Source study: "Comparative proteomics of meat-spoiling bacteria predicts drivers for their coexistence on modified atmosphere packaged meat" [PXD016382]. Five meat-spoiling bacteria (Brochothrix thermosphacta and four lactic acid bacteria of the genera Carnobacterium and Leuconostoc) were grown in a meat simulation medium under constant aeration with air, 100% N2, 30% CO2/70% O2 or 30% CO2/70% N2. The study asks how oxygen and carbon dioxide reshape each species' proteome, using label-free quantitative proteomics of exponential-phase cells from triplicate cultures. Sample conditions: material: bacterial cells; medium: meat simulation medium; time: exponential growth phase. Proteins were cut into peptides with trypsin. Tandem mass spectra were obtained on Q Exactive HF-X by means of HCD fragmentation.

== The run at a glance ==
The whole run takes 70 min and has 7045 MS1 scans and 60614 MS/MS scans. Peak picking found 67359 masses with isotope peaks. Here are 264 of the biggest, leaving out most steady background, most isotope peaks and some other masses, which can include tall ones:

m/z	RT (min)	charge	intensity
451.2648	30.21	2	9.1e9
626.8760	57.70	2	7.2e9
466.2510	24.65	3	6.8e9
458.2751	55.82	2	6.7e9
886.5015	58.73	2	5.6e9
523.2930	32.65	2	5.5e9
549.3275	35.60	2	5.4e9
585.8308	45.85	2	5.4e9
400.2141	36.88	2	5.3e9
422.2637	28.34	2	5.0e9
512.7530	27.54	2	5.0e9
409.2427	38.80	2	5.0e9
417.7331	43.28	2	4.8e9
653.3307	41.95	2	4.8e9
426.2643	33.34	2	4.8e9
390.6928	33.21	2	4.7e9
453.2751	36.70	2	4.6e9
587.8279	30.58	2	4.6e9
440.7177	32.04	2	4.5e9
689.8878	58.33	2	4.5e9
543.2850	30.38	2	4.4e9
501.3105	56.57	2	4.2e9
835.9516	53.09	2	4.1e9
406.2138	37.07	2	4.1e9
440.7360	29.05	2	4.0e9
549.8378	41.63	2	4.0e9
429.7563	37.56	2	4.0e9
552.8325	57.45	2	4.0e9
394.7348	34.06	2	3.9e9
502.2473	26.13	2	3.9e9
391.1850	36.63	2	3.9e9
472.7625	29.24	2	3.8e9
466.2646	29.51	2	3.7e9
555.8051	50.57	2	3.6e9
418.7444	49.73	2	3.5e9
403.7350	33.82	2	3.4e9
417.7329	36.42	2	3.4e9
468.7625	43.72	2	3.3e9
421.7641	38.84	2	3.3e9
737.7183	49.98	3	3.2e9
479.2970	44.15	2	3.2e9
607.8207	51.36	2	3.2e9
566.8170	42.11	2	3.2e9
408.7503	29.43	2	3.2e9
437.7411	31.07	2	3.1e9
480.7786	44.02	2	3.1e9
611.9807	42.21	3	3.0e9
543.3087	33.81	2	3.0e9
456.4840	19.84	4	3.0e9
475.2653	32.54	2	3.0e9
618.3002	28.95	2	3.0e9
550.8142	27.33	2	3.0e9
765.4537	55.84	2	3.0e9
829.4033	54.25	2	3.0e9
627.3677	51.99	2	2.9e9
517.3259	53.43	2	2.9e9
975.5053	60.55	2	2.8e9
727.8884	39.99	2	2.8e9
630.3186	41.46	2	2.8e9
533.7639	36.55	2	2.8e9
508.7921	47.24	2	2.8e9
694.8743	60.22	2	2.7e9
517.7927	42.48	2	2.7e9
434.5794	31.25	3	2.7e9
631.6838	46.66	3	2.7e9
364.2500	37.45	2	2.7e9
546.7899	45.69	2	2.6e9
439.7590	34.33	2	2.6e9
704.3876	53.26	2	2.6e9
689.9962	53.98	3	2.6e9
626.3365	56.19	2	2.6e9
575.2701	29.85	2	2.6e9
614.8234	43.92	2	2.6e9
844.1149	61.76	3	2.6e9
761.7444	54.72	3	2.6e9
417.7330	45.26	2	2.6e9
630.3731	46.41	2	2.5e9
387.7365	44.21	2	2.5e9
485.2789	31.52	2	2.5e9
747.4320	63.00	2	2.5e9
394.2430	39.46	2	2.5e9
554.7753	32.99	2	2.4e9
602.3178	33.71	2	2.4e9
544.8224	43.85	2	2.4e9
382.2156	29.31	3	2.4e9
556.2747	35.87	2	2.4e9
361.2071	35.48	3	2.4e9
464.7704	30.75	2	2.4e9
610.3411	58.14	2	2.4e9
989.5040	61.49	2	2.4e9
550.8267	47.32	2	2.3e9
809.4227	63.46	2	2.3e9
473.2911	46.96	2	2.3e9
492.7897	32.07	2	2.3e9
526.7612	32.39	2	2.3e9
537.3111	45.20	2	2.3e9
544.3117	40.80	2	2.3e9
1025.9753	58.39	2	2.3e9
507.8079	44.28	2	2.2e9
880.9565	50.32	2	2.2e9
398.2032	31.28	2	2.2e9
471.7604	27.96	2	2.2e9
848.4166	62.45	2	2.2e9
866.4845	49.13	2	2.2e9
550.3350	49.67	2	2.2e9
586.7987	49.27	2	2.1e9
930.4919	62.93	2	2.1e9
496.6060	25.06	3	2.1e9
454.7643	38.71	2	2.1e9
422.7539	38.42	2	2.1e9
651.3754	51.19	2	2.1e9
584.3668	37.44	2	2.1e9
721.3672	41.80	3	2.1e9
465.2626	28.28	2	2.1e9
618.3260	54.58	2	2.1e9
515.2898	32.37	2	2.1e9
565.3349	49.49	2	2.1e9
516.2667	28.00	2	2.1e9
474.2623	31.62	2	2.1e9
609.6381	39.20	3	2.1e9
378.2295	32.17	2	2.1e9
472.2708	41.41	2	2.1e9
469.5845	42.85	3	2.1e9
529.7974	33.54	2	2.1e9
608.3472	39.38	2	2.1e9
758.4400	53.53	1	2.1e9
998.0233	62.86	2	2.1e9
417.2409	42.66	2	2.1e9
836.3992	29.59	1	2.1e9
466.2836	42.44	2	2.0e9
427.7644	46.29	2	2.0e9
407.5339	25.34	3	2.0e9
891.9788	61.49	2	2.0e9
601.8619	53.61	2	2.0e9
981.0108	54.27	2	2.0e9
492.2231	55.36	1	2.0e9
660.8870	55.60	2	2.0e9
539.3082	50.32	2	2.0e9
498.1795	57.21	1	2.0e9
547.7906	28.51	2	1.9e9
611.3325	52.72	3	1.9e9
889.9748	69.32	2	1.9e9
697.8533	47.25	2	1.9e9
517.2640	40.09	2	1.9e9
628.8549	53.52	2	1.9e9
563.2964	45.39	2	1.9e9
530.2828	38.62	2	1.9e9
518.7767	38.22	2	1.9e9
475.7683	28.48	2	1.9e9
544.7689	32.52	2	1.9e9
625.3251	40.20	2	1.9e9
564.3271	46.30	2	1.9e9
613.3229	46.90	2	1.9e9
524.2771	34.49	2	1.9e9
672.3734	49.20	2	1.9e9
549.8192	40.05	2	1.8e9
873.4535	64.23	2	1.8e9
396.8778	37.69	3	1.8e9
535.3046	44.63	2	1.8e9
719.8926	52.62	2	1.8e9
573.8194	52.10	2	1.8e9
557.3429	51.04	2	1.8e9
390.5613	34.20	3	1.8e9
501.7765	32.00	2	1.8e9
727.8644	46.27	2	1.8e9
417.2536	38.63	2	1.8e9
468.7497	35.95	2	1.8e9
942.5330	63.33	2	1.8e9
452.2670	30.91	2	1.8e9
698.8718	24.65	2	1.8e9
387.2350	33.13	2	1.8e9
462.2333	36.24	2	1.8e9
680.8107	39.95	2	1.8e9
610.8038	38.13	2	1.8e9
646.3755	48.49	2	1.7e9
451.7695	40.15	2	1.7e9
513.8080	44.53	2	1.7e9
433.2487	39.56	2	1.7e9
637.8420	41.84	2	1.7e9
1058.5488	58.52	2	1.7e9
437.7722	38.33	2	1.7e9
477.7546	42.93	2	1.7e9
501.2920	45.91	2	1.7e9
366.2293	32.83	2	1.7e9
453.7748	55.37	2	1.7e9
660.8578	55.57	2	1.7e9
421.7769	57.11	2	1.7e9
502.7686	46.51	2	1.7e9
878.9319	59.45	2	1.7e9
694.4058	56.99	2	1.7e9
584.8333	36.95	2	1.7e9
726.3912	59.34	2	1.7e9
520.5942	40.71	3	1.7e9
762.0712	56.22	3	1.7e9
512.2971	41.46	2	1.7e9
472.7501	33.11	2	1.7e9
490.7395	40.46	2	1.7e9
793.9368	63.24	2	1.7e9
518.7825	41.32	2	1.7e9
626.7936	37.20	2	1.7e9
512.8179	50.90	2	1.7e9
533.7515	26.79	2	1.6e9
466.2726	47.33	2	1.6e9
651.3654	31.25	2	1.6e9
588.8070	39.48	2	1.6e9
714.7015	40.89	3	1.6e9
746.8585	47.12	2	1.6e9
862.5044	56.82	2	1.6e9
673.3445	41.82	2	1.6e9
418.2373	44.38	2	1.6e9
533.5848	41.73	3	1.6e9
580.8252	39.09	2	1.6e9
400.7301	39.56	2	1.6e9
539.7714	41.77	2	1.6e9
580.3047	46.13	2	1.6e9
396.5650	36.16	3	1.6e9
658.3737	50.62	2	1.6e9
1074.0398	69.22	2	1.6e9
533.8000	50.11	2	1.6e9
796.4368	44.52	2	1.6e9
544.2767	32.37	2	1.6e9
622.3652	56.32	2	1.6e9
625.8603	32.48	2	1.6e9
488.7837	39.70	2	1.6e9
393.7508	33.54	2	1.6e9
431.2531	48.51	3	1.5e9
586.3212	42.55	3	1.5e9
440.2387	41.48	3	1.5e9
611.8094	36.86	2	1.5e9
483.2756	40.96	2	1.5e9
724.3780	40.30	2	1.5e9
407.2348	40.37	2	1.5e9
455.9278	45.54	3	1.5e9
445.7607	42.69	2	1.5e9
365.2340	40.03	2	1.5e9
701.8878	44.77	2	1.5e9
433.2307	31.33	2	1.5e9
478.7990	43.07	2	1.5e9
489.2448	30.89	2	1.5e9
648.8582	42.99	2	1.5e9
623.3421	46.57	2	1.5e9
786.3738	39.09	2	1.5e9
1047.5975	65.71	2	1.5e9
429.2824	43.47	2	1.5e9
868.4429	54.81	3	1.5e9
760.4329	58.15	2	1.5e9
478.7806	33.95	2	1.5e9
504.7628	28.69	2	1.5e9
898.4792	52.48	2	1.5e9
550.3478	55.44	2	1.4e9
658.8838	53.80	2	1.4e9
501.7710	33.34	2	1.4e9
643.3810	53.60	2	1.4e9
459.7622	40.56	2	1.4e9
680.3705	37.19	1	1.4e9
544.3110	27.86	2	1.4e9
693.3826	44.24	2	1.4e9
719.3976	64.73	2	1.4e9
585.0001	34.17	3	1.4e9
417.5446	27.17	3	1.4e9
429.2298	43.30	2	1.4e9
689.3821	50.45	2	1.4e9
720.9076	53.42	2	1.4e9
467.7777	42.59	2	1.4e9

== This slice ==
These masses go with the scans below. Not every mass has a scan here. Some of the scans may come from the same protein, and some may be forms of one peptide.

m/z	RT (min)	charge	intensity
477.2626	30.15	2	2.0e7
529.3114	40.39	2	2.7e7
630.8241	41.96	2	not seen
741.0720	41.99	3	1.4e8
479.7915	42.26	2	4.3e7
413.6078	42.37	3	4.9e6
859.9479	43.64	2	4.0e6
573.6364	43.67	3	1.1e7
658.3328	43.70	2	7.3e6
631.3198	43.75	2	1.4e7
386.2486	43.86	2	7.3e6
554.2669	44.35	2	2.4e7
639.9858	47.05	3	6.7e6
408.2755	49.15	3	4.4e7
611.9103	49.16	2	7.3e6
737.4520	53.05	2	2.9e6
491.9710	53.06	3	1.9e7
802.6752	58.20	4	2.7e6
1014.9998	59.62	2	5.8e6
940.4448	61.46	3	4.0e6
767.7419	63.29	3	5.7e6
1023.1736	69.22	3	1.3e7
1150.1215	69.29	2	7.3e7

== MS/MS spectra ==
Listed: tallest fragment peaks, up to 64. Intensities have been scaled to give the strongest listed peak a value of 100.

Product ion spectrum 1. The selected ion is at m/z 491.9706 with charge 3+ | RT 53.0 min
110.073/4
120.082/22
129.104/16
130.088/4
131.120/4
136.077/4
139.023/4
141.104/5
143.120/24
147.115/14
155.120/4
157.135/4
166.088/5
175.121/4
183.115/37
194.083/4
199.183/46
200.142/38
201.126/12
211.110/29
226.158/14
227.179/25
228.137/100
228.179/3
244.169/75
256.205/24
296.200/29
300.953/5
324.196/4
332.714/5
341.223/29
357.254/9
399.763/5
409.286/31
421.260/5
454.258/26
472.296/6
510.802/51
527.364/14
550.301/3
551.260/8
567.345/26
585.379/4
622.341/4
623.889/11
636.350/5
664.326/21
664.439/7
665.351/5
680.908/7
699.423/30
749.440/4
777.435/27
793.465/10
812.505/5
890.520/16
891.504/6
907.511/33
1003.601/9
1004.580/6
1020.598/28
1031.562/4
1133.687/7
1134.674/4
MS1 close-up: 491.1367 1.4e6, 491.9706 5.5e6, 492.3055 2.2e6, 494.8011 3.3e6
Leading candidate: LNLIINEHGLLPK [almost certain]
Fragment ions: 147.115 is y1, 244.169 is y2, 357.254 is y3, 527.364 is y5, 332.714 is y6++, 793.465 is y7, 907.511 is y8, 454.258 is y8++, 1020.598 is y9, 510.802 is y9++, 1133.687 is y10, 567.345 is y10++, 623.889 is y11++, 680.908 is y12++, 228.137 is b2, 341.223 is b3, 129.104 is y1-H2O, 130.088 is y1-NH3, 226.158 is y2-H2O, 211.110 is b2-NH3, 324.196 is b3-NH3, 200.142 is a2, 199.183 is internal LI-CO, 227.179 is internal LI, 421.260 is internal HGLL, 110.073 is Imm-H

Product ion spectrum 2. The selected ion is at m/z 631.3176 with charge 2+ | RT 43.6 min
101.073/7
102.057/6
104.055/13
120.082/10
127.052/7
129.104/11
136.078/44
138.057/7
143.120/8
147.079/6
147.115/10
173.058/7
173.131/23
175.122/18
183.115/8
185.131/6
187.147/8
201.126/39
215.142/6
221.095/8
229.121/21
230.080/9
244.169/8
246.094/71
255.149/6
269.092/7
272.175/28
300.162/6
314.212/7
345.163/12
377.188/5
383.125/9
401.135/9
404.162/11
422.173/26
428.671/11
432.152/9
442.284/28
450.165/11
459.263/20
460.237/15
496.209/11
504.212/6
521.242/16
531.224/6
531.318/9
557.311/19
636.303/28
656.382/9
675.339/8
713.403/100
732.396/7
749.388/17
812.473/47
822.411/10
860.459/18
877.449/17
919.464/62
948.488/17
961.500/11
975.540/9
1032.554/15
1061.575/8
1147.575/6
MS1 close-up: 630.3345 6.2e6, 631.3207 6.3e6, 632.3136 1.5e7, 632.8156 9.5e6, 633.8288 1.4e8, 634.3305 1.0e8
Leading candidate: GN[Deamidated]GGYVGVDGIPR [almost certain]
Fragment ions: 175.122 is y1, 272.175 is y2, 442.284 is y4, 557.311 is y5, 656.382 is y6, 713.403 is y7, 812.473 is y8, 975.540 is y9, 1032.554 is y10, 173.058 is b2, 230.080 is b3, 450.165 is b5, 255.149 is y2-NH3, 269.092 is b4-H2O, 531.224 is b6-H2O, 422.173 is a5, 377.188 is internal GGYV, 136.078 is Imm-Y

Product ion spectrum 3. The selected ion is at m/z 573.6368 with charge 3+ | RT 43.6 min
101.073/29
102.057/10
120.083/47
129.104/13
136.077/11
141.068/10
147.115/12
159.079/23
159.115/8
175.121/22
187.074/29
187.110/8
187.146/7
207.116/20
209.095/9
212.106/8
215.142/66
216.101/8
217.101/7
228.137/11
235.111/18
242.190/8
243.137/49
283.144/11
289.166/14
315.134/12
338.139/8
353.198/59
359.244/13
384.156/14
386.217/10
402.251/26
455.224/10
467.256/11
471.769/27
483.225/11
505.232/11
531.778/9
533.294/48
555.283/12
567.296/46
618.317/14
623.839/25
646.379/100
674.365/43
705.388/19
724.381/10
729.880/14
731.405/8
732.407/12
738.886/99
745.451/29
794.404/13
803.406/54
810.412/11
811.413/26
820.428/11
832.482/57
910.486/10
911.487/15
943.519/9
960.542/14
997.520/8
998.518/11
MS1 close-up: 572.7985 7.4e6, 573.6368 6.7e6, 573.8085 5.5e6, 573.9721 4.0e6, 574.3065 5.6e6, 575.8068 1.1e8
Leading candidate: IEETIAELDYRPNR [almost certain]
Fragment ions: 175.121 is y1, 289.166 is y2, 386.217 is y3, 705.388 is y5, 353.198 is y5++, 467.256 is y7++, 531.778 is y8++, 567.296 is y9++, 623.839 is y10++, 674.365 is y11++, 738.886 is y12++, 803.406 is y13++, 243.137 is b2, 729.880 is y12-H2O++, 794.404 is y13-H2O++, 455.224 is b4-H2O, 215.142 is a2, 212.106 is internal PN, 102.057 is Imm-E, 136.077 is Imm-Y

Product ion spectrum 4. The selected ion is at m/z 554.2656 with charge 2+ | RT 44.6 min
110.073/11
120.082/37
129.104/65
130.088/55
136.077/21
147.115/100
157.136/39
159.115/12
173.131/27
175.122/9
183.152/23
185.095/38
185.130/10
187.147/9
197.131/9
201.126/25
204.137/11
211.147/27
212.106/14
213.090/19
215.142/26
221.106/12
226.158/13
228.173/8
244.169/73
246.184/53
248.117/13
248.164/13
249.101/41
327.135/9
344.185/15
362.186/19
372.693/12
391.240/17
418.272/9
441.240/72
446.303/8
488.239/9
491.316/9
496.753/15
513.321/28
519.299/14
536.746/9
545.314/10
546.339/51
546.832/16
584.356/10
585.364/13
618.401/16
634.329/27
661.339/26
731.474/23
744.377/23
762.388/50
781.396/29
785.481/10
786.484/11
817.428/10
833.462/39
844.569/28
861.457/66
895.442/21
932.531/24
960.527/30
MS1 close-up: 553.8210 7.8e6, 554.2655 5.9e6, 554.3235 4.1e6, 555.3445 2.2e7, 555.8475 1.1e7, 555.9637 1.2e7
Leading candidate: DPNFDQFPK [almost certain]
Fragment ions: 147.115 is y1, 244.169 is y2, 391.240 is y3, 519.299 is y4, 634.329 is y5, 781.396 is y6, 895.442 is y7, 496.753 is y8++, 213.090 is b2, 327.135 is b3, 129.104 is y1-H2O, 130.088 is y1-NH3, 226.158 is y2-H2O, 488.239 is y8-NH3++, 185.095 is a2, 120.082 is Imm-F

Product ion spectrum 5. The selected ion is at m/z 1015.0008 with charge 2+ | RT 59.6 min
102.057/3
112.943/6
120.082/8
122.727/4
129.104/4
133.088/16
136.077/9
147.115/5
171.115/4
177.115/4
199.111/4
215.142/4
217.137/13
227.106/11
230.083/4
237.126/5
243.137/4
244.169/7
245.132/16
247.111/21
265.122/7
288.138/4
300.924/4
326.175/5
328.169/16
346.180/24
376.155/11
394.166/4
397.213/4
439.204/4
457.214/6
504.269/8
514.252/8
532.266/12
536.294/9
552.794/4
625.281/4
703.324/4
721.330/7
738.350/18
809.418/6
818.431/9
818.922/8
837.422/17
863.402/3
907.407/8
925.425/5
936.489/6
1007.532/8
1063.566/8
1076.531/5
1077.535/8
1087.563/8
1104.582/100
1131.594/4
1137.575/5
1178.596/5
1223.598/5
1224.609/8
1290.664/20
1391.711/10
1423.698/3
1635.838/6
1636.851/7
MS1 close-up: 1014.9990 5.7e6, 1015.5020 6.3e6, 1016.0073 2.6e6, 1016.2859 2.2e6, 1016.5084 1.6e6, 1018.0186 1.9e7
Leading candidate: YTEPFTWPAVVSDNFQK [almost certain]
Fragment ions: 147.115 is y1, 536.294 is y4, 738.350 is y6, 837.422 is y7, 936.489 is y8, 1007.532 is y9, 504.269 is y9++, 1104.582 is y10, 552.794 is y10++, 1290.664 is y11, 1391.711 is y12, 1635.838 is y14, 265.122 is b2, 394.166 is b3, 925.425 is b7, 129.104 is y1-H2O, 1087.563 is y10-NH3, 809.418 is y14-H2O++, 247.111 is b2-H2O, 376.155 is b3-H2O, 721.330 is b6-H2O, 907.407 is b7-H2O, 237.126 is a2, 171.115 is internal AV, 199.111 is internal EP-CO, 217.137 is internal PF-CO, 227.106 is internal EP, 245.132 is internal PF, 288.138 is internal TW, 328.169 is internal PFT-H2O, 346.180 is internal PFT, 532.266 is internal PFTW, 102.057 is Imm-E, 120.082 is Imm-F, 136.077 is Imm-Y, 1636.851 is y14 13C

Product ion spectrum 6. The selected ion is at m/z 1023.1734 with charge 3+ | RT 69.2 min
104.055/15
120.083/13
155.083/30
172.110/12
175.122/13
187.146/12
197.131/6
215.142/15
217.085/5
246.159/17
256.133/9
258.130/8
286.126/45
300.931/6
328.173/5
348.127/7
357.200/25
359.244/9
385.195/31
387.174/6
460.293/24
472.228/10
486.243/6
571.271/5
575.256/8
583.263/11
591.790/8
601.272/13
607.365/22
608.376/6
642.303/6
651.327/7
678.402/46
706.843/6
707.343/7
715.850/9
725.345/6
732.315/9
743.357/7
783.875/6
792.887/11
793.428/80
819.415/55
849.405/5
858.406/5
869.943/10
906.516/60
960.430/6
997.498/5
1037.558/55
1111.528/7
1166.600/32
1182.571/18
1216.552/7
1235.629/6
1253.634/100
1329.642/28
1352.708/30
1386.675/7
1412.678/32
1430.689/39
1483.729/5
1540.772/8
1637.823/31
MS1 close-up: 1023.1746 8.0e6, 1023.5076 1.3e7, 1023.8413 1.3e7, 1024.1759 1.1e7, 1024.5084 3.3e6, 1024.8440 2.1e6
Leading candidate: ITMNDIATHNAFTPGMVSEMIDAFTIAR [almost certain]
Fragment ions: 175.122 is y1, 246.159 is y2, 359.244 is y3, 460.293 is y4, 607.365 is y5, 678.402 is y6, 793.428 is y7, 906.516 is y8, 1037.558 is y9, 1166.600 is y10, 1253.634 is y11, 1352.708 is y12, 1540.772 is y14, 1637.823 is y15, 819.415 is y15++, 869.943 is y16++, 215.142 is b2, 575.256 is b5, 997.498 is b9, 1111.528 is b10, 1182.571 is b11, 591.790 is b11++, 1329.642 is b12, 1430.689 is b13, 715.850 is b13++, 792.887 is b15++, 858.406 is b16++, 1235.629 is y11-H2O, 197.131 is b2-H2O, 328.173 is b3-H2O, 1412.678 is b13-H2O, 706.843 is b13-H2O++, 783.875 is b15-H2O++, 849.405 is b16-H2O++, 187.146 is a2, 155.083 is internal PG, 217.085 is internal SE, 256.133 is internal TPG, 286.126 is internal PGM, 348.127 is internal SEM, 385.195 is internal PGMV, 387.174 is internal TPGM, 472.228 is internal PGMVS, 601.272 is internal PGMVSE, 104.055 is Imm-M, 120.083 is Imm-F, 707.343 is b13-H2O++ 13C

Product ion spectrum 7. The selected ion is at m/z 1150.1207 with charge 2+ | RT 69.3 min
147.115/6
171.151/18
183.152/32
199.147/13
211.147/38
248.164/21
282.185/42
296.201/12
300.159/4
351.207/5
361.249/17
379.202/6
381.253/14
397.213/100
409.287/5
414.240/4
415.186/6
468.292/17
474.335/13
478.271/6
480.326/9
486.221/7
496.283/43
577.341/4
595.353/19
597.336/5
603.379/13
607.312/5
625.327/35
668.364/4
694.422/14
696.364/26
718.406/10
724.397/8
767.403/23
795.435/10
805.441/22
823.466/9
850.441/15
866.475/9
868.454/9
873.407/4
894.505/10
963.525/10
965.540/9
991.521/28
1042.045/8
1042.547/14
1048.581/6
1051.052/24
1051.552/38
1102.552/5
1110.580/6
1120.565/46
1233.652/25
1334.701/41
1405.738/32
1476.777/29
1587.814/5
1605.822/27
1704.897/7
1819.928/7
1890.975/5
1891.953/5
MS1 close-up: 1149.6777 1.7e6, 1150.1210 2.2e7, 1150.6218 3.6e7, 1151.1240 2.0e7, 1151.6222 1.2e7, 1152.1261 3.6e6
Leading candidate: VVPLADVEAATIEWSDELLTK [almost certain]
Fragment ions: 147.115 is y1, 248.164 is y2, 361.249 is y3, 474.335 is y4, 603.379 is y5, 718.406 is y6, 805.441 is y7, 991.521 is y8, 1120.565 is y9, 1233.652 is y10, 1334.701 is y11, 1405.738 is y12, 1476.777 is y13, 1605.822 is y14, 1704.897 is y15, 1819.928 is y16, 1051.052 is y19++, 199.147 is b2, 296.201 is b3, 409.287 is b4, 480.326 is b5, 595.353 is b6, 694.422 is b7, 823.466 is b8, 894.505 is b9, 965.540 is b10, 1102.552 is y9-H2O, 1587.814 is y14-H2O, 1042.045 is y19-H2O++, 1042.547 is y19-NH3++, 577.341 is b6-H2O, 1048.581 is b11-H2O, 171.151 is a2, 183.152 is internal PL-CO, 211.147 is internal PL, 282.185 is internal PLA, 300.159 is internal LAD, 381.253 is internal VPLA, 397.213 is internal PLAD, 415.186 is internal ADVE, 496.283 is internal PLADV, 625.327 is internal PLADVE, 1051.552 is y19++ 13C

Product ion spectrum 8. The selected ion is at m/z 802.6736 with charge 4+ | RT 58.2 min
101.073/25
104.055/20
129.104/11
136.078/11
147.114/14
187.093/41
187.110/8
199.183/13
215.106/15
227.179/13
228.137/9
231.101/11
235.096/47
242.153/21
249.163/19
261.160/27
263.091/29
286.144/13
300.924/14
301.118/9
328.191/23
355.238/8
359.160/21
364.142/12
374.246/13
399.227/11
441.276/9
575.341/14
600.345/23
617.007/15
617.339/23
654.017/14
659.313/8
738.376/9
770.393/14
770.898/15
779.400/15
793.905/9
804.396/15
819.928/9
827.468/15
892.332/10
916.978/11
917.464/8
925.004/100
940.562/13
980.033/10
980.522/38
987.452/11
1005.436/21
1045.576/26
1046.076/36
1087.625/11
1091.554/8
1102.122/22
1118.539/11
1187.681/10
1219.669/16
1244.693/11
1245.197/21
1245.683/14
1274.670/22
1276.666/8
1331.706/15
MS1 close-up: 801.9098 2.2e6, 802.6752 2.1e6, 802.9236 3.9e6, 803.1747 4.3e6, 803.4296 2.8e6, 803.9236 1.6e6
Leading candidate: MMTEQVDGIILQPLVHQPDHYQFLINK [highly likely]
Fragment ions: 147.114 is y1, 261.160 is y2, 374.246 is y3, 1274.670 is y10, 770.393 is y12++, 819.928 is y13++, 925.004 is y15++, 617.007 is y15+++, 1045.576 is y17++, 1102.122 is y18++, 1244.693 is y21++, 263.091 is b2, 364.142 is b3, 1005.436 is b9, 1118.539 is b10, 129.104 is y1-H2O, 980.033 is y16-H2O++, 980.522 is y16-NH3++, 987.452 is b9-H2O, 235.096 is a2, 187.110 is internal VD-CO, 199.183 is internal II-CO, 215.106 is internal VD, 227.179 is internal II, 228.137 is internal QV, 231.101 is internal TE, 242.153 is internal LQ, 286.144 is internal DGI, 355.238 is internal ILQ, 359.160 is internal TEQ, 399.227 is internal DGII, 575.341 is internal PLVHQ, 101.073 is Imm-Q, 104.055 is Imm-M, 136.078 is Imm-Y, 617.339 is y15+++ 13C, 770.898 is y12++ 13C, 1046.076 is y17++ 13C, 1245.197 is y21++ 13C

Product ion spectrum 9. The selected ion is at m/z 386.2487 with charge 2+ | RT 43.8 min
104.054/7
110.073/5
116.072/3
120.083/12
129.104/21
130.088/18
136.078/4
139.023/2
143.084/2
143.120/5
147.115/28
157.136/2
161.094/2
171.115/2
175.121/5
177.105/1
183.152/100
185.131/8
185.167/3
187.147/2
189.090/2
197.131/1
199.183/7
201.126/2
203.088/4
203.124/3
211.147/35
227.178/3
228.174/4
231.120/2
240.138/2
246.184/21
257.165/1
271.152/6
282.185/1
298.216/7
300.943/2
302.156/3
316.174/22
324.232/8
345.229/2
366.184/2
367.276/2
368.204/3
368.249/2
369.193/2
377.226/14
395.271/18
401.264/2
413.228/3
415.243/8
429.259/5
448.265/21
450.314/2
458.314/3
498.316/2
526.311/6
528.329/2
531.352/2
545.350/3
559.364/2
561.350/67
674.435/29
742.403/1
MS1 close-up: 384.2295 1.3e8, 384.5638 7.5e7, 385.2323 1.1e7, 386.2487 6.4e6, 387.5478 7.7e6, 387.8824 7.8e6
Leading candidate: PIIAMVK [almost certain]
Fragment ions: 147.115 is y1, 246.184 is y2, 377.226 is y3, 448.265 is y4, 561.350 is y5, 674.435 is y6, 211.147 is b2, 324.232 is b3, 395.271 is b4, 526.311 is b5, 129.104 is y1-H2O, 130.088 is y1-NH3, 228.174 is y2-H2O, 183.152 is a2, 367.276 is a4, 498.316 is a5, 157.136 is internal IA-CO, 185.131 is internal IA, 199.183 is internal II-CO, 203.088 is internal AM, 203.124 is internal MV-CO, 227.178 is internal II, 231.120 is internal MV, 298.216 is internal IIA, 302.156 is internal AMV, 316.174 is internal IAM, 415.243 is internal IAMV, 429.259 is internal IIAM, 104.054 is Imm-M

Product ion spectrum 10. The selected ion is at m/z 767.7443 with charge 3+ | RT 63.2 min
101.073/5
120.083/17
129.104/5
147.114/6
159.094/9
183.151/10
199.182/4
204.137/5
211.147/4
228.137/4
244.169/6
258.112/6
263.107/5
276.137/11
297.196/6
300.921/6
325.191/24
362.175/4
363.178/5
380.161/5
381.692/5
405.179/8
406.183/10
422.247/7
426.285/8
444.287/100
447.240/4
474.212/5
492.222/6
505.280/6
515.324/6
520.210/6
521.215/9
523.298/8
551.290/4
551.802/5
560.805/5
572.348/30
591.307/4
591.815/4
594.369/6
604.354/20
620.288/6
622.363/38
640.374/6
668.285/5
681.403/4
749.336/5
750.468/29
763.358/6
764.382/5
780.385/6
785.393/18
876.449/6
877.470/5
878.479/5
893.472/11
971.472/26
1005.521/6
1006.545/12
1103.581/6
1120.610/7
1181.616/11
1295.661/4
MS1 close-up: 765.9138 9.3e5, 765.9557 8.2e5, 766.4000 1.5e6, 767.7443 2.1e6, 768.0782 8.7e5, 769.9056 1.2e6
Leading candidate: QISHWQLINPLWYAEQFK [almost certain]
Fragment ions: 147.114 is y1, 422.247 is y3, 551.290 is y4, 785.393 is y6, 971.472 is y7, 1181.616 is y9, 591.307 is y9++, 1295.661 is y10, 780.385 is b6, 893.472 is b7, 447.240 is b7++, 1006.545 is b8, 1120.610 is b9, 560.805 is b9++, 129.104 is y1-H2O, 763.358 is b6-NH3, 381.692 is b6-H2O++, 876.449 is b7-NH3, 1103.581 is b9-NH3, 551.802 is b9-H2O++, 101.073 is a1, 325.191 is internal INP, 405.179 is internal EQF, 120.083 is Imm-F, 159.094 is Imm-W

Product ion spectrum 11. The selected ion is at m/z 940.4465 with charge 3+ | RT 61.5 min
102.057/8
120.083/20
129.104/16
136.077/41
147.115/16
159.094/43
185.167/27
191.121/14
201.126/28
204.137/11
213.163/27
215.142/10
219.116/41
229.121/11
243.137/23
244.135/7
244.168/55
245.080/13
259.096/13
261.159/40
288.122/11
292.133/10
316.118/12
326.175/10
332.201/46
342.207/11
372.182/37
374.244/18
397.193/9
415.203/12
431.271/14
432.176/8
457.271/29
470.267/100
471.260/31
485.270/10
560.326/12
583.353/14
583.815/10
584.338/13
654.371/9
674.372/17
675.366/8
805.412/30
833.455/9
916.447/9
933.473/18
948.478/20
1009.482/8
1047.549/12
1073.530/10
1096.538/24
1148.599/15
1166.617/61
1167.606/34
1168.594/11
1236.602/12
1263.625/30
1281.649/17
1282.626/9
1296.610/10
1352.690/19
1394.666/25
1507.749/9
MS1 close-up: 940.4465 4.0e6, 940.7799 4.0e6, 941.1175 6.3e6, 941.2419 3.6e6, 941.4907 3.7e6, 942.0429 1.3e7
Leading candidate: EVWFLNHFYTADEAYQMNWINK [almost certain]
Fragment ions: 147.115 is y1, 261.159 is y2, 374.244 is y3, 560.326 is y4, 674.372 is y5, 805.412 is y6, 933.473 is y7, 1096.538 is y8, 1296.610 is y10, 229.121 is b2, 415.203 is b3, 1073.530 is b8, 1236.602 is b9, 129.104 is y1-H2O, 244.135 is y2-NH3, 916.447 is y7-NH3, 397.193 is b3-H2O, 102.057 is a1, 201.126 is a2, 288.122 is internal TAD, 316.118 is internal ADE, 432.176 is internal MNW, 120.083 is Imm-F, 136.077 is Imm-Y, 159.094 is Imm-W

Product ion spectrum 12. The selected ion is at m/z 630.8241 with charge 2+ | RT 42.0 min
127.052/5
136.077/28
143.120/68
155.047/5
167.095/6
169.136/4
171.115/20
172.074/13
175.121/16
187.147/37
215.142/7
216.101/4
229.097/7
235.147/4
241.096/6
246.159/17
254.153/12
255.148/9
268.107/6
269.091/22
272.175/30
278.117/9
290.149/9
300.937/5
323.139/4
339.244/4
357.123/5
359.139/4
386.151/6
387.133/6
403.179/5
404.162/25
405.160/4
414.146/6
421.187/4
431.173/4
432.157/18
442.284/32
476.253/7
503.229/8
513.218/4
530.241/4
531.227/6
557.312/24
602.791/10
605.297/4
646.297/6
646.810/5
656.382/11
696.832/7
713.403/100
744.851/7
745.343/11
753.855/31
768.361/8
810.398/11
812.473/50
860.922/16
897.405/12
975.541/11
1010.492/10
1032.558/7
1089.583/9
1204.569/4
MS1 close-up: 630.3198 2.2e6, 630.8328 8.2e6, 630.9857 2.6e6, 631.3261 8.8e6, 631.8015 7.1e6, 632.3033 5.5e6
Compared with scan 2, the neutral mass is about 0.99 Da lighter. Shared peaks include scan 2's y2, y4, y5, y6, y7, y8, y9 and y10. Moved by the same mass: scan 2's b2 to 172.074, b3 to 229.097.
Leading candidate: GNGGYVGVDGIPR [highly likely]
Fragment ions: 175.121 is y1, 272.175 is y2, 442.284 is y4, 557.312 is y5, 656.382 is y6, 713.403 is y7, 812.473 is y8, 975.541 is y9, 1032.558 is y10, 1089.583 is y11, 172.074 is b2, 229.097 is b3, 255.148 is y2-NH3, 155.047 is b2-NH3, 268.107 is b4-H2O, 269.091 is b4-NH3, 431.173 is b5-H2O, 432.157 is b5-NH3, 530.241 is b6-H2O, 531.227 is b6-NH3, 143.120 is internal GI-CO, 171.115 is internal GI, 278.117 is internal GGY, 136.077 is Imm-Y

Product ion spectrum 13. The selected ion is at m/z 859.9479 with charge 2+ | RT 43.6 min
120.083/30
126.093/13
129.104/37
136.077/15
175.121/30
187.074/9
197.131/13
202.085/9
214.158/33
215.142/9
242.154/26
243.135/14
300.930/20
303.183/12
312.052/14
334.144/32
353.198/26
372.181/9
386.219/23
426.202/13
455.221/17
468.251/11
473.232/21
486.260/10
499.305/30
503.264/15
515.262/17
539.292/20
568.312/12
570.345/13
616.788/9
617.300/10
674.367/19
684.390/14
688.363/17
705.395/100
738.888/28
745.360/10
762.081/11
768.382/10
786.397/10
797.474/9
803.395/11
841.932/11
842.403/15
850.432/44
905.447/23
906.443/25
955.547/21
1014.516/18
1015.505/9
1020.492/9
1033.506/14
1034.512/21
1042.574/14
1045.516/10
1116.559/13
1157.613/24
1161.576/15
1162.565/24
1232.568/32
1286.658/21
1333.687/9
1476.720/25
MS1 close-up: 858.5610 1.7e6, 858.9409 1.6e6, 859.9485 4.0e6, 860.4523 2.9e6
The same neutral mass as scan 3, at another charge and at about the same time. Shared peaks include scan 3's b2, y1, y3, y5, y11++, y12++ and y13++.
Leading candidate: IEETIAELDYRPNR [almost certain]
Fragment ions: 175.121 is y1, 386.219 is y3, 705.395 is y5, 674.367 is y11++, 1476.720 is y12, 738.888 is y12++, 803.395 is y13++, 243.135 is b2, 372.181 is b3, 473.232 is b4, 786.397 is b7, 1014.516 is b9, 1333.687 is b11, 688.363 is y5-NH3, 1045.516 is y8-NH3, 1116.559 is y9-NH3, 455.221 is b4-H2O, 568.312 is b5-H2O, 768.382 is b7-H2O, 215.142 is a2, 136.077 is Imm-Y

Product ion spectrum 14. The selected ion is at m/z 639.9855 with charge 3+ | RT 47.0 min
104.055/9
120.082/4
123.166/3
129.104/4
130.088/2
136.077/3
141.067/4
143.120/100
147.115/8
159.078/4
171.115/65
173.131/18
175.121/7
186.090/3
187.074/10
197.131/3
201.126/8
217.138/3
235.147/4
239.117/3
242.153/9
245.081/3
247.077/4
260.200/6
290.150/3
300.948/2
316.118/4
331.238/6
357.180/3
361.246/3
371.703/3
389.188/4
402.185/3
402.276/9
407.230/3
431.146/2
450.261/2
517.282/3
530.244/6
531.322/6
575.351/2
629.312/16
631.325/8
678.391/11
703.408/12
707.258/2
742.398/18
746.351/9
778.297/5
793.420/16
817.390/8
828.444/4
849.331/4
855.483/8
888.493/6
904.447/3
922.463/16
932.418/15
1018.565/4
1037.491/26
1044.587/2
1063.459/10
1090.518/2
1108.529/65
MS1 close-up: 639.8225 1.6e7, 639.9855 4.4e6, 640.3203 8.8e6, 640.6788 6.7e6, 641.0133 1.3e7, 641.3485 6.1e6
Leading candidate: THYQVLIMDADNNIDR [almost certain]
Fragment ions: 175.121 is y1, 290.150 is y2, 517.282 is y4, 631.325 is y5, 746.351 is y6, 817.390 is y7, 932.418 is y8, 1063.459 is y9, 239.117 is b2, 402.185 is b3, 530.244 is b4, 629.312 is b5, 742.398 is b6, 371.703 is b6++, 855.483 is b7, 104.055 is Imm-M, 136.077 is Imm-Y
Likely interfering peptide: AVADEDFEAALK [z=2] - 147.115 is y1, 171.115 is b2, 242.153 is b3, 260.200 is y2, 331.238 is y3, 357.180 is b4, 402.276 is y4, 531.322 is y5, 678.391 is y6, 793.420 is y7, 922.463 is y8, 1037.491 is y9, 1108.529 is y10

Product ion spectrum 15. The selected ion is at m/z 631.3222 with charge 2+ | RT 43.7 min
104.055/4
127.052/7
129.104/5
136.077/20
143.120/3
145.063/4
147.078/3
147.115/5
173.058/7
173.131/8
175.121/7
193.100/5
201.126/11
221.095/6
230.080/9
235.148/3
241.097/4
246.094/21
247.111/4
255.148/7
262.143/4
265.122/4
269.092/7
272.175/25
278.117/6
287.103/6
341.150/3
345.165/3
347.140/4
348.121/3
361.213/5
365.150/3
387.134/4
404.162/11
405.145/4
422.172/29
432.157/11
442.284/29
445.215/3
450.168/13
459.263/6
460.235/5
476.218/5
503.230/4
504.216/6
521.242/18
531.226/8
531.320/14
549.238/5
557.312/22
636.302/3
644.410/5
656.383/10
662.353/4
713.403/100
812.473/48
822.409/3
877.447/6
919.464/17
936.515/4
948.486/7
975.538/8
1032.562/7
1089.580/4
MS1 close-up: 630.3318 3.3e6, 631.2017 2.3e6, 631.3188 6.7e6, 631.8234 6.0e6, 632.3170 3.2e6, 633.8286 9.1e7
The same precursor as scan 2 and at about the same time. Shared peaks include that scan's y2, y4, y5, y6, y7, y8, y9 and y10.
Leading candidate: GN[Deamidated]GGYVGVDGIPR [almost certain]
Fragment ions: 175.121 is y1, 272.175 is y2, 442.284 is y4, 557.312 is y5, 656.383 is y6, 713.403 is y7, 812.473 is y8, 975.538 is y9, 1032.562 is y10, 1089.580 is y11, 173.058 is b2, 230.080 is b3, 287.103 is b4, 450.168 is b5, 549.238 is b6, 255.148 is y2-NH3, 269.092 is b4-H2O, 432.157 is b5-H2O, 531.226 is b6-H2O, 145.063 is a2, 422.172 is a5, 521.242 is a6, 193.100 is internal GY-CO, 221.095 is internal GY, 278.117 is internal GGY, 136.077 is Imm-Y

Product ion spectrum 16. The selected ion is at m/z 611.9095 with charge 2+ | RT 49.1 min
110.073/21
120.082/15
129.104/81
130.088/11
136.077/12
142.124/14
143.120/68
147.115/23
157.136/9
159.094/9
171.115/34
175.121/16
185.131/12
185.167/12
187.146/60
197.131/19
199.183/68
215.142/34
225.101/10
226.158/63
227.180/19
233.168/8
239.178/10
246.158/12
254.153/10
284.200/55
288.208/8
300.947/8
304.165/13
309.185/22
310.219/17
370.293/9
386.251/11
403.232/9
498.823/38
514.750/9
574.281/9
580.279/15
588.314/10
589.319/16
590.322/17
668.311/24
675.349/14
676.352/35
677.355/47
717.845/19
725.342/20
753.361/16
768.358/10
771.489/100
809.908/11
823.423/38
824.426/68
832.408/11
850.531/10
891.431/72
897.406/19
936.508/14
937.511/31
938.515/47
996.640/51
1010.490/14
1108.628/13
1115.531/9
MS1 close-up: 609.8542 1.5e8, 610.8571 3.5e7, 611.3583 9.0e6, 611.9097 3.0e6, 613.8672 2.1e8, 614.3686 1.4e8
Leading candidate: IIPKPIIAMVK [highly likely]
Fragment ions: 147.115 is y1, 771.489 is y7, 386.251 is y7++, 996.640 is y9, 498.823 is y9++, 227.180 is b2, 129.104 is y1-H2O, 130.088 is y1-NH3, 199.183 is a2

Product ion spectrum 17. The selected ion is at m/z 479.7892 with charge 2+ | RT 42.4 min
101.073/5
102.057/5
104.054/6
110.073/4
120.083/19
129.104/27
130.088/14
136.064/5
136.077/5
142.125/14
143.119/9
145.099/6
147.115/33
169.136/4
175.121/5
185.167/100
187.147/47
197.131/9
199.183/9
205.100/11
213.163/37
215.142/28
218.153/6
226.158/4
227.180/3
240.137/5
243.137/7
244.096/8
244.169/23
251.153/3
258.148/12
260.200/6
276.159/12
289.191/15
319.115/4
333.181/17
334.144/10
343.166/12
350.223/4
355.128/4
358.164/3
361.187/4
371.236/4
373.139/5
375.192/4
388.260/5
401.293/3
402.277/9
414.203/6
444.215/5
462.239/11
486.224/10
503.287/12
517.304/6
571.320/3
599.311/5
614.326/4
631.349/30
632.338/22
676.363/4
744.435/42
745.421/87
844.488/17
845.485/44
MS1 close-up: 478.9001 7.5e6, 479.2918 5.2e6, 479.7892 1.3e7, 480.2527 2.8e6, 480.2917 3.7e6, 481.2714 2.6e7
Leading candidate: ITINDIAAK [almost certain]
Fragment ions: 147.115 is y1, 218.153 is y2, 289.191 is y3, 402.277 is y4, 517.304 is y5, 631.349 is y6, 744.435 is y7, 845.485 is y8, 215.142 is b2, 129.104 is y1-H2O, 130.088 is y1-NH3, 614.326 is y6-NH3, 197.131 is b2-H2O, 187.147 is a2, 343.166 is internal IND, 414.203 is internal NDIA, 444.215 is internal TIND

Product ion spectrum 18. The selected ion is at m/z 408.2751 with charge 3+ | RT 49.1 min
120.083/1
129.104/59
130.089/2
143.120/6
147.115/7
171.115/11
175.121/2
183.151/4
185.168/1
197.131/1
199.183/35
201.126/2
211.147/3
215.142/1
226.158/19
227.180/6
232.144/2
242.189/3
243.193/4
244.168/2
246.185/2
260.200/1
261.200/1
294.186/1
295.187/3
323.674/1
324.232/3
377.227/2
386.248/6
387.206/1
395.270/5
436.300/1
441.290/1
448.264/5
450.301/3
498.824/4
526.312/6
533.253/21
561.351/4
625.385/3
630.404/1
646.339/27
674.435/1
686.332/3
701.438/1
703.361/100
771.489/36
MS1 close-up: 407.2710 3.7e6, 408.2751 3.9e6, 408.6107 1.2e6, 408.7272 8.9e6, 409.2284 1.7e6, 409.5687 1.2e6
Same neutral mass as scan 16, in a different charge state and at about the same time. Recurring here: scan 16's b2, y1, y7, y7++ and y9++.
Leading candidate: IIPKPIIAMVK [almost certain]
Fragment ions: 147.115 is y1, 246.185 is y2, 377.227 is y3, 448.264 is y4, 561.351 is y5, 674.435 is y6, 771.489 is y7, 386.248 is y7++, 450.301 is y8++, 498.824 is y9++, 227.180 is b2, 324.232 is b3, 129.104 is y1-H2O, 130.089 is y1-NH3, 199.183 is a2, 395.270 is internal PIIA, 436.300 is internal IPKP, 526.312 is internal PIIAM, 625.385 is internal PIIAMV

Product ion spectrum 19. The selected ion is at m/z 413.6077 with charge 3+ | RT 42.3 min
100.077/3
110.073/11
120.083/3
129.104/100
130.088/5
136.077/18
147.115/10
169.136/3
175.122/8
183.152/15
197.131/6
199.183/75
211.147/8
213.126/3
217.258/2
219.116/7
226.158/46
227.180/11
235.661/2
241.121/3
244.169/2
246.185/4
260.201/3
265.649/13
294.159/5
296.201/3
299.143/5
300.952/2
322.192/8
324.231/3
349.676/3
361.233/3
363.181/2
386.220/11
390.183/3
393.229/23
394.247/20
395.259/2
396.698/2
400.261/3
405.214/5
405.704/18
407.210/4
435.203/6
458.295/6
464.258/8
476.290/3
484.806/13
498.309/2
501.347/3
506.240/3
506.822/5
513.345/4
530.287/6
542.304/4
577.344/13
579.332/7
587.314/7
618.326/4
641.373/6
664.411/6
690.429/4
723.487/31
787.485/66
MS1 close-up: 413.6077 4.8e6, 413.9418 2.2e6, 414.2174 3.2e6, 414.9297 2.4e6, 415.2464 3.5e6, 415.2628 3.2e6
Relative to scan 16, this peptide measures about 16.00 Da heavier. The peaks in common include scan 16's b2 and y1. Shifted by that mass, divided by the ion's charge: scan 16's y7 to 787.485, y7++ to 394.247, y9++ to 506.822.
Leading candidate: IIPKPIIAM[Oxidation]VK [almost certain]
Fragment ions: 147.115 is y1, 246.185 is y2, 464.258 is y4, 577.344 is y5, 690.429 is y6, 787.485 is y7, 394.247 is y7++, 458.295 is y8++, 506.822 is y9++, 227.180 is b2, 324.231 is b3, 129.104 is y1-H2O, 130.088 is y1-NH3, 400.261 is y4-CH4SO, 513.345 is y5-CH4SO, 723.487 is y7-CH4SO, 498.309 is y9-NH3++, 199.183 is a2, 542.304 is internal PIIAM[Oxidation], 641.373 is internal PIIAM[Oxidation]V

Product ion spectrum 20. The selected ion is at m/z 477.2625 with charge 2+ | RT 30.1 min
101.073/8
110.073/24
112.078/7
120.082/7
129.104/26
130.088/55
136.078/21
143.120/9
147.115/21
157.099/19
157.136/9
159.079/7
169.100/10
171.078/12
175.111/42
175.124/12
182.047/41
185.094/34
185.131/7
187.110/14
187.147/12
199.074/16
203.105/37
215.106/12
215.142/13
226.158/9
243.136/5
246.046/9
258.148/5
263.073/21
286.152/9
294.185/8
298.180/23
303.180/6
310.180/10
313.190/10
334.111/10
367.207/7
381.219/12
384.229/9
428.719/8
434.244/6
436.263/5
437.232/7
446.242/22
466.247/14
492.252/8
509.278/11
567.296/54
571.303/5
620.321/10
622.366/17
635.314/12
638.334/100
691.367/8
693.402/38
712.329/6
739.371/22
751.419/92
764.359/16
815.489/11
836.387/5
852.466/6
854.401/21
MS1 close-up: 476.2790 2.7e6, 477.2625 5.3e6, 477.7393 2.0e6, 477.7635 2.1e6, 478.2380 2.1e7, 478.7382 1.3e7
Leading candidate: TTLATYQR [almost certain]
Fragment ions: 303.180 is y2, 466.247 is y3, 567.296 is y4, 638.334 is y5, 751.419 is y6, 852.466 is y7, 203.105 is b2, 286.152 is y2-NH3, 620.321 is y5-H2O, 367.207 is y6-H2O++, 185.094 is b2-H2O, 298.180 is b3-H2O, 175.111 is a2, 157.136 is internal LA-CO, 185.131 is internal LA, 187.147 is internal TL-CO, 215.142 is internal TL, 101.073 is Imm-Q, 136.078 is Imm-Y
Likely interfering peptide: DM[Oxidation]AIQAYK [z=2] - 147.115 is y1, 263.073 is b2, 310.180 is y2, 334.111 is b3, 381.219 is y3, 509.278 is y4, 622.366 is y5, 693.402 is y6

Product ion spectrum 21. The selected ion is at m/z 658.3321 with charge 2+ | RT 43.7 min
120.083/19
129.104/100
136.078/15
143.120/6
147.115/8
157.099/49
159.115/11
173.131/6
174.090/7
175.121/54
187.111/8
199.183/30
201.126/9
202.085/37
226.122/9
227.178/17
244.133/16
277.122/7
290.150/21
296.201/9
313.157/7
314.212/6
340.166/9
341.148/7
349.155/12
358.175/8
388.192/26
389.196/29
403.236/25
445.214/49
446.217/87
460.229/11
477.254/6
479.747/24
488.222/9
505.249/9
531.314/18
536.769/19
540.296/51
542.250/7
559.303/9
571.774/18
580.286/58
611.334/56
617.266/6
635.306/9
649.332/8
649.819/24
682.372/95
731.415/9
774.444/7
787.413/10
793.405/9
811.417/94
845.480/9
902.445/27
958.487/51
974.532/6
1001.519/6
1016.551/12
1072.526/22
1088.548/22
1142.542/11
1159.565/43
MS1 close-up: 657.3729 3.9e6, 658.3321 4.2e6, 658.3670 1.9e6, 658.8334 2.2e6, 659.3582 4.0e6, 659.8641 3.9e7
Leading candidate: unassigned

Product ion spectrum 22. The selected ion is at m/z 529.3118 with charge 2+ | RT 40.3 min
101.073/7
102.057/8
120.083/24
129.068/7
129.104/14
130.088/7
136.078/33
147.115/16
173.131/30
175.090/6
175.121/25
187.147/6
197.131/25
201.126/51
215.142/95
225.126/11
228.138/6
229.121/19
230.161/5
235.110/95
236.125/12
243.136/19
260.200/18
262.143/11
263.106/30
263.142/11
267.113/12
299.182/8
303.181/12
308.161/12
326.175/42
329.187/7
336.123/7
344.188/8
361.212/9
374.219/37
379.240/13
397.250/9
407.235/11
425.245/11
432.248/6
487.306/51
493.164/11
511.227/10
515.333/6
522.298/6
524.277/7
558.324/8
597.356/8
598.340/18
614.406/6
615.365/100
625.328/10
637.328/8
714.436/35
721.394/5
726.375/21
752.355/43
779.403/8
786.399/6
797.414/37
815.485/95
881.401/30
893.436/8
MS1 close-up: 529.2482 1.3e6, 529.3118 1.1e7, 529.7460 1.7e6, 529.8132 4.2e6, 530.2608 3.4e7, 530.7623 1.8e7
Leading candidate: EITVQLAQR [almost certain]
Fragment ions: 175.121 is y1, 303.181 is y2, 374.219 is y3, 487.306 is y4, 615.365 is y5, 714.436 is y6, 815.485 is y7, 243.136 is b2, 344.188 is b3, 598.340 is y5-NH3, 225.126 is b2-H2O, 326.175 is b3-H2O, 425.245 is b4-H2O, 102.057 is a1, 215.142 is a2, 173.131 is internal TV-CO, 201.126 is internal TV, 228.138 is internal VQ, 329.187 is internal TVQ, 101.073 is Imm-Q
Likely interfering peptide: DFATTYVDK [z=2] - 147.115 is y1, 262.143 is y2, 263.106 is b2, 361.212 is y3, 524.277 is y4, 625.328 is y5, 726.375 is y6, 797.414 is y7

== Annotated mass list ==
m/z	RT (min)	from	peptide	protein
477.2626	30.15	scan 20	TTLATYQR	Transcriptional regulator KdgR, KDG operon repressor (A0ABM9UZ64)
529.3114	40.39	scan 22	EITVQLAQR	pnuC
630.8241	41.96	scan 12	GNGGYVGVDGIPR	menB
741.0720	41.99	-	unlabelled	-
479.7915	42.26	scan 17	ITINDIAAK	Transcriptional regulator KdgR, KDG operon repressor (A0ABM9UZ64)
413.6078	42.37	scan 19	IIPKPIIAM[Oxidation]VK	menB
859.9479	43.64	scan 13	IEETIAELDYRPNR	Transcriptional regulator KdgR, KDG operon repressor (A0ABM9UZ64)
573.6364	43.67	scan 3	IEETIAELDYRPNR	Transcriptional regulator KdgR, KDG operon repressor (A0ABM9UZ64)
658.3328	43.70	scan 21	unlabelled	-
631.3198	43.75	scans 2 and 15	GN[Deamidated]GGYVGVDGIPR	menB
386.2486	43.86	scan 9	PIIAMVK	menB
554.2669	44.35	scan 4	DPNFDQFPK	menB
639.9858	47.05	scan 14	THYQVLIMDADNNIDR	Transcriptional regulator KdgR, KDG operon repressor (A0ABM9UZ64)
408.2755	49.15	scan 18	IIPKPIIAMVK	menB
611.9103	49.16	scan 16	IIPKPIIAMVK	menB
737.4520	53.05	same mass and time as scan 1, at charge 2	LNLIINEHGLLPK	Transcriptional regulator KdgR, KDG operon repressor (A0ABM9UZ64)
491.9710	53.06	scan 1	LNLIINEHGLLPK	Transcriptional regulator KdgR, KDG operon repressor (A0ABM9UZ64)
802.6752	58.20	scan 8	MMTEQVDGIILQPLVHQPDHYQFLINK	Transcriptional regulator KdgR, KDG operon repressor (A0ABM9UZ64)
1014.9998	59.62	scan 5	YTEPFTWPAVVSDNFQK	Transcriptional regulator KdgR, KDG operon repressor (A0ABM9UZ64)
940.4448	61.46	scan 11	EVWFLNHFYTADEAYQMNWINK	menB
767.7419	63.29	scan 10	QISHWQLINPLWYAEQFK	pnuC
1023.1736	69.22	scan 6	ITMNDIATHNAFTPGMVSEMIDAFTIAR	menB
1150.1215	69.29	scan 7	VVPLADVEAATIEWSDELLTK	menB

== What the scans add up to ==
- Scans 1, 3, 5, 8, 13, 14, 17 and 20: 7 peptides of Transcriptional regulator KdgR, KDG operon repressor (C122C_1990, A0ABM9UZ64). These scans cover residues 5-13, 40-53, 92-107, 115-141, 151-167, 230-237 and 302-314 of its 328 residues.
- Scans 2, 4, 6, 7, 9, 11, 12, 15, 16, 18 and 19: 7 peptides of 1,4-dihydroxy-2-naphthoyl-CoA synthase (menB, A0A9Q3XV62). These scans cover residues 30-57, 85-97, 109-119, 174-216 and 267-275 of its 277 residues.
- Scans 10 and 22: 2 peptides of Nicotinamide riboside transporter PnuC (pnuC, A0A9Q3SWM8). These scans cover residues 8-25 and 260-268 of its 271 residues.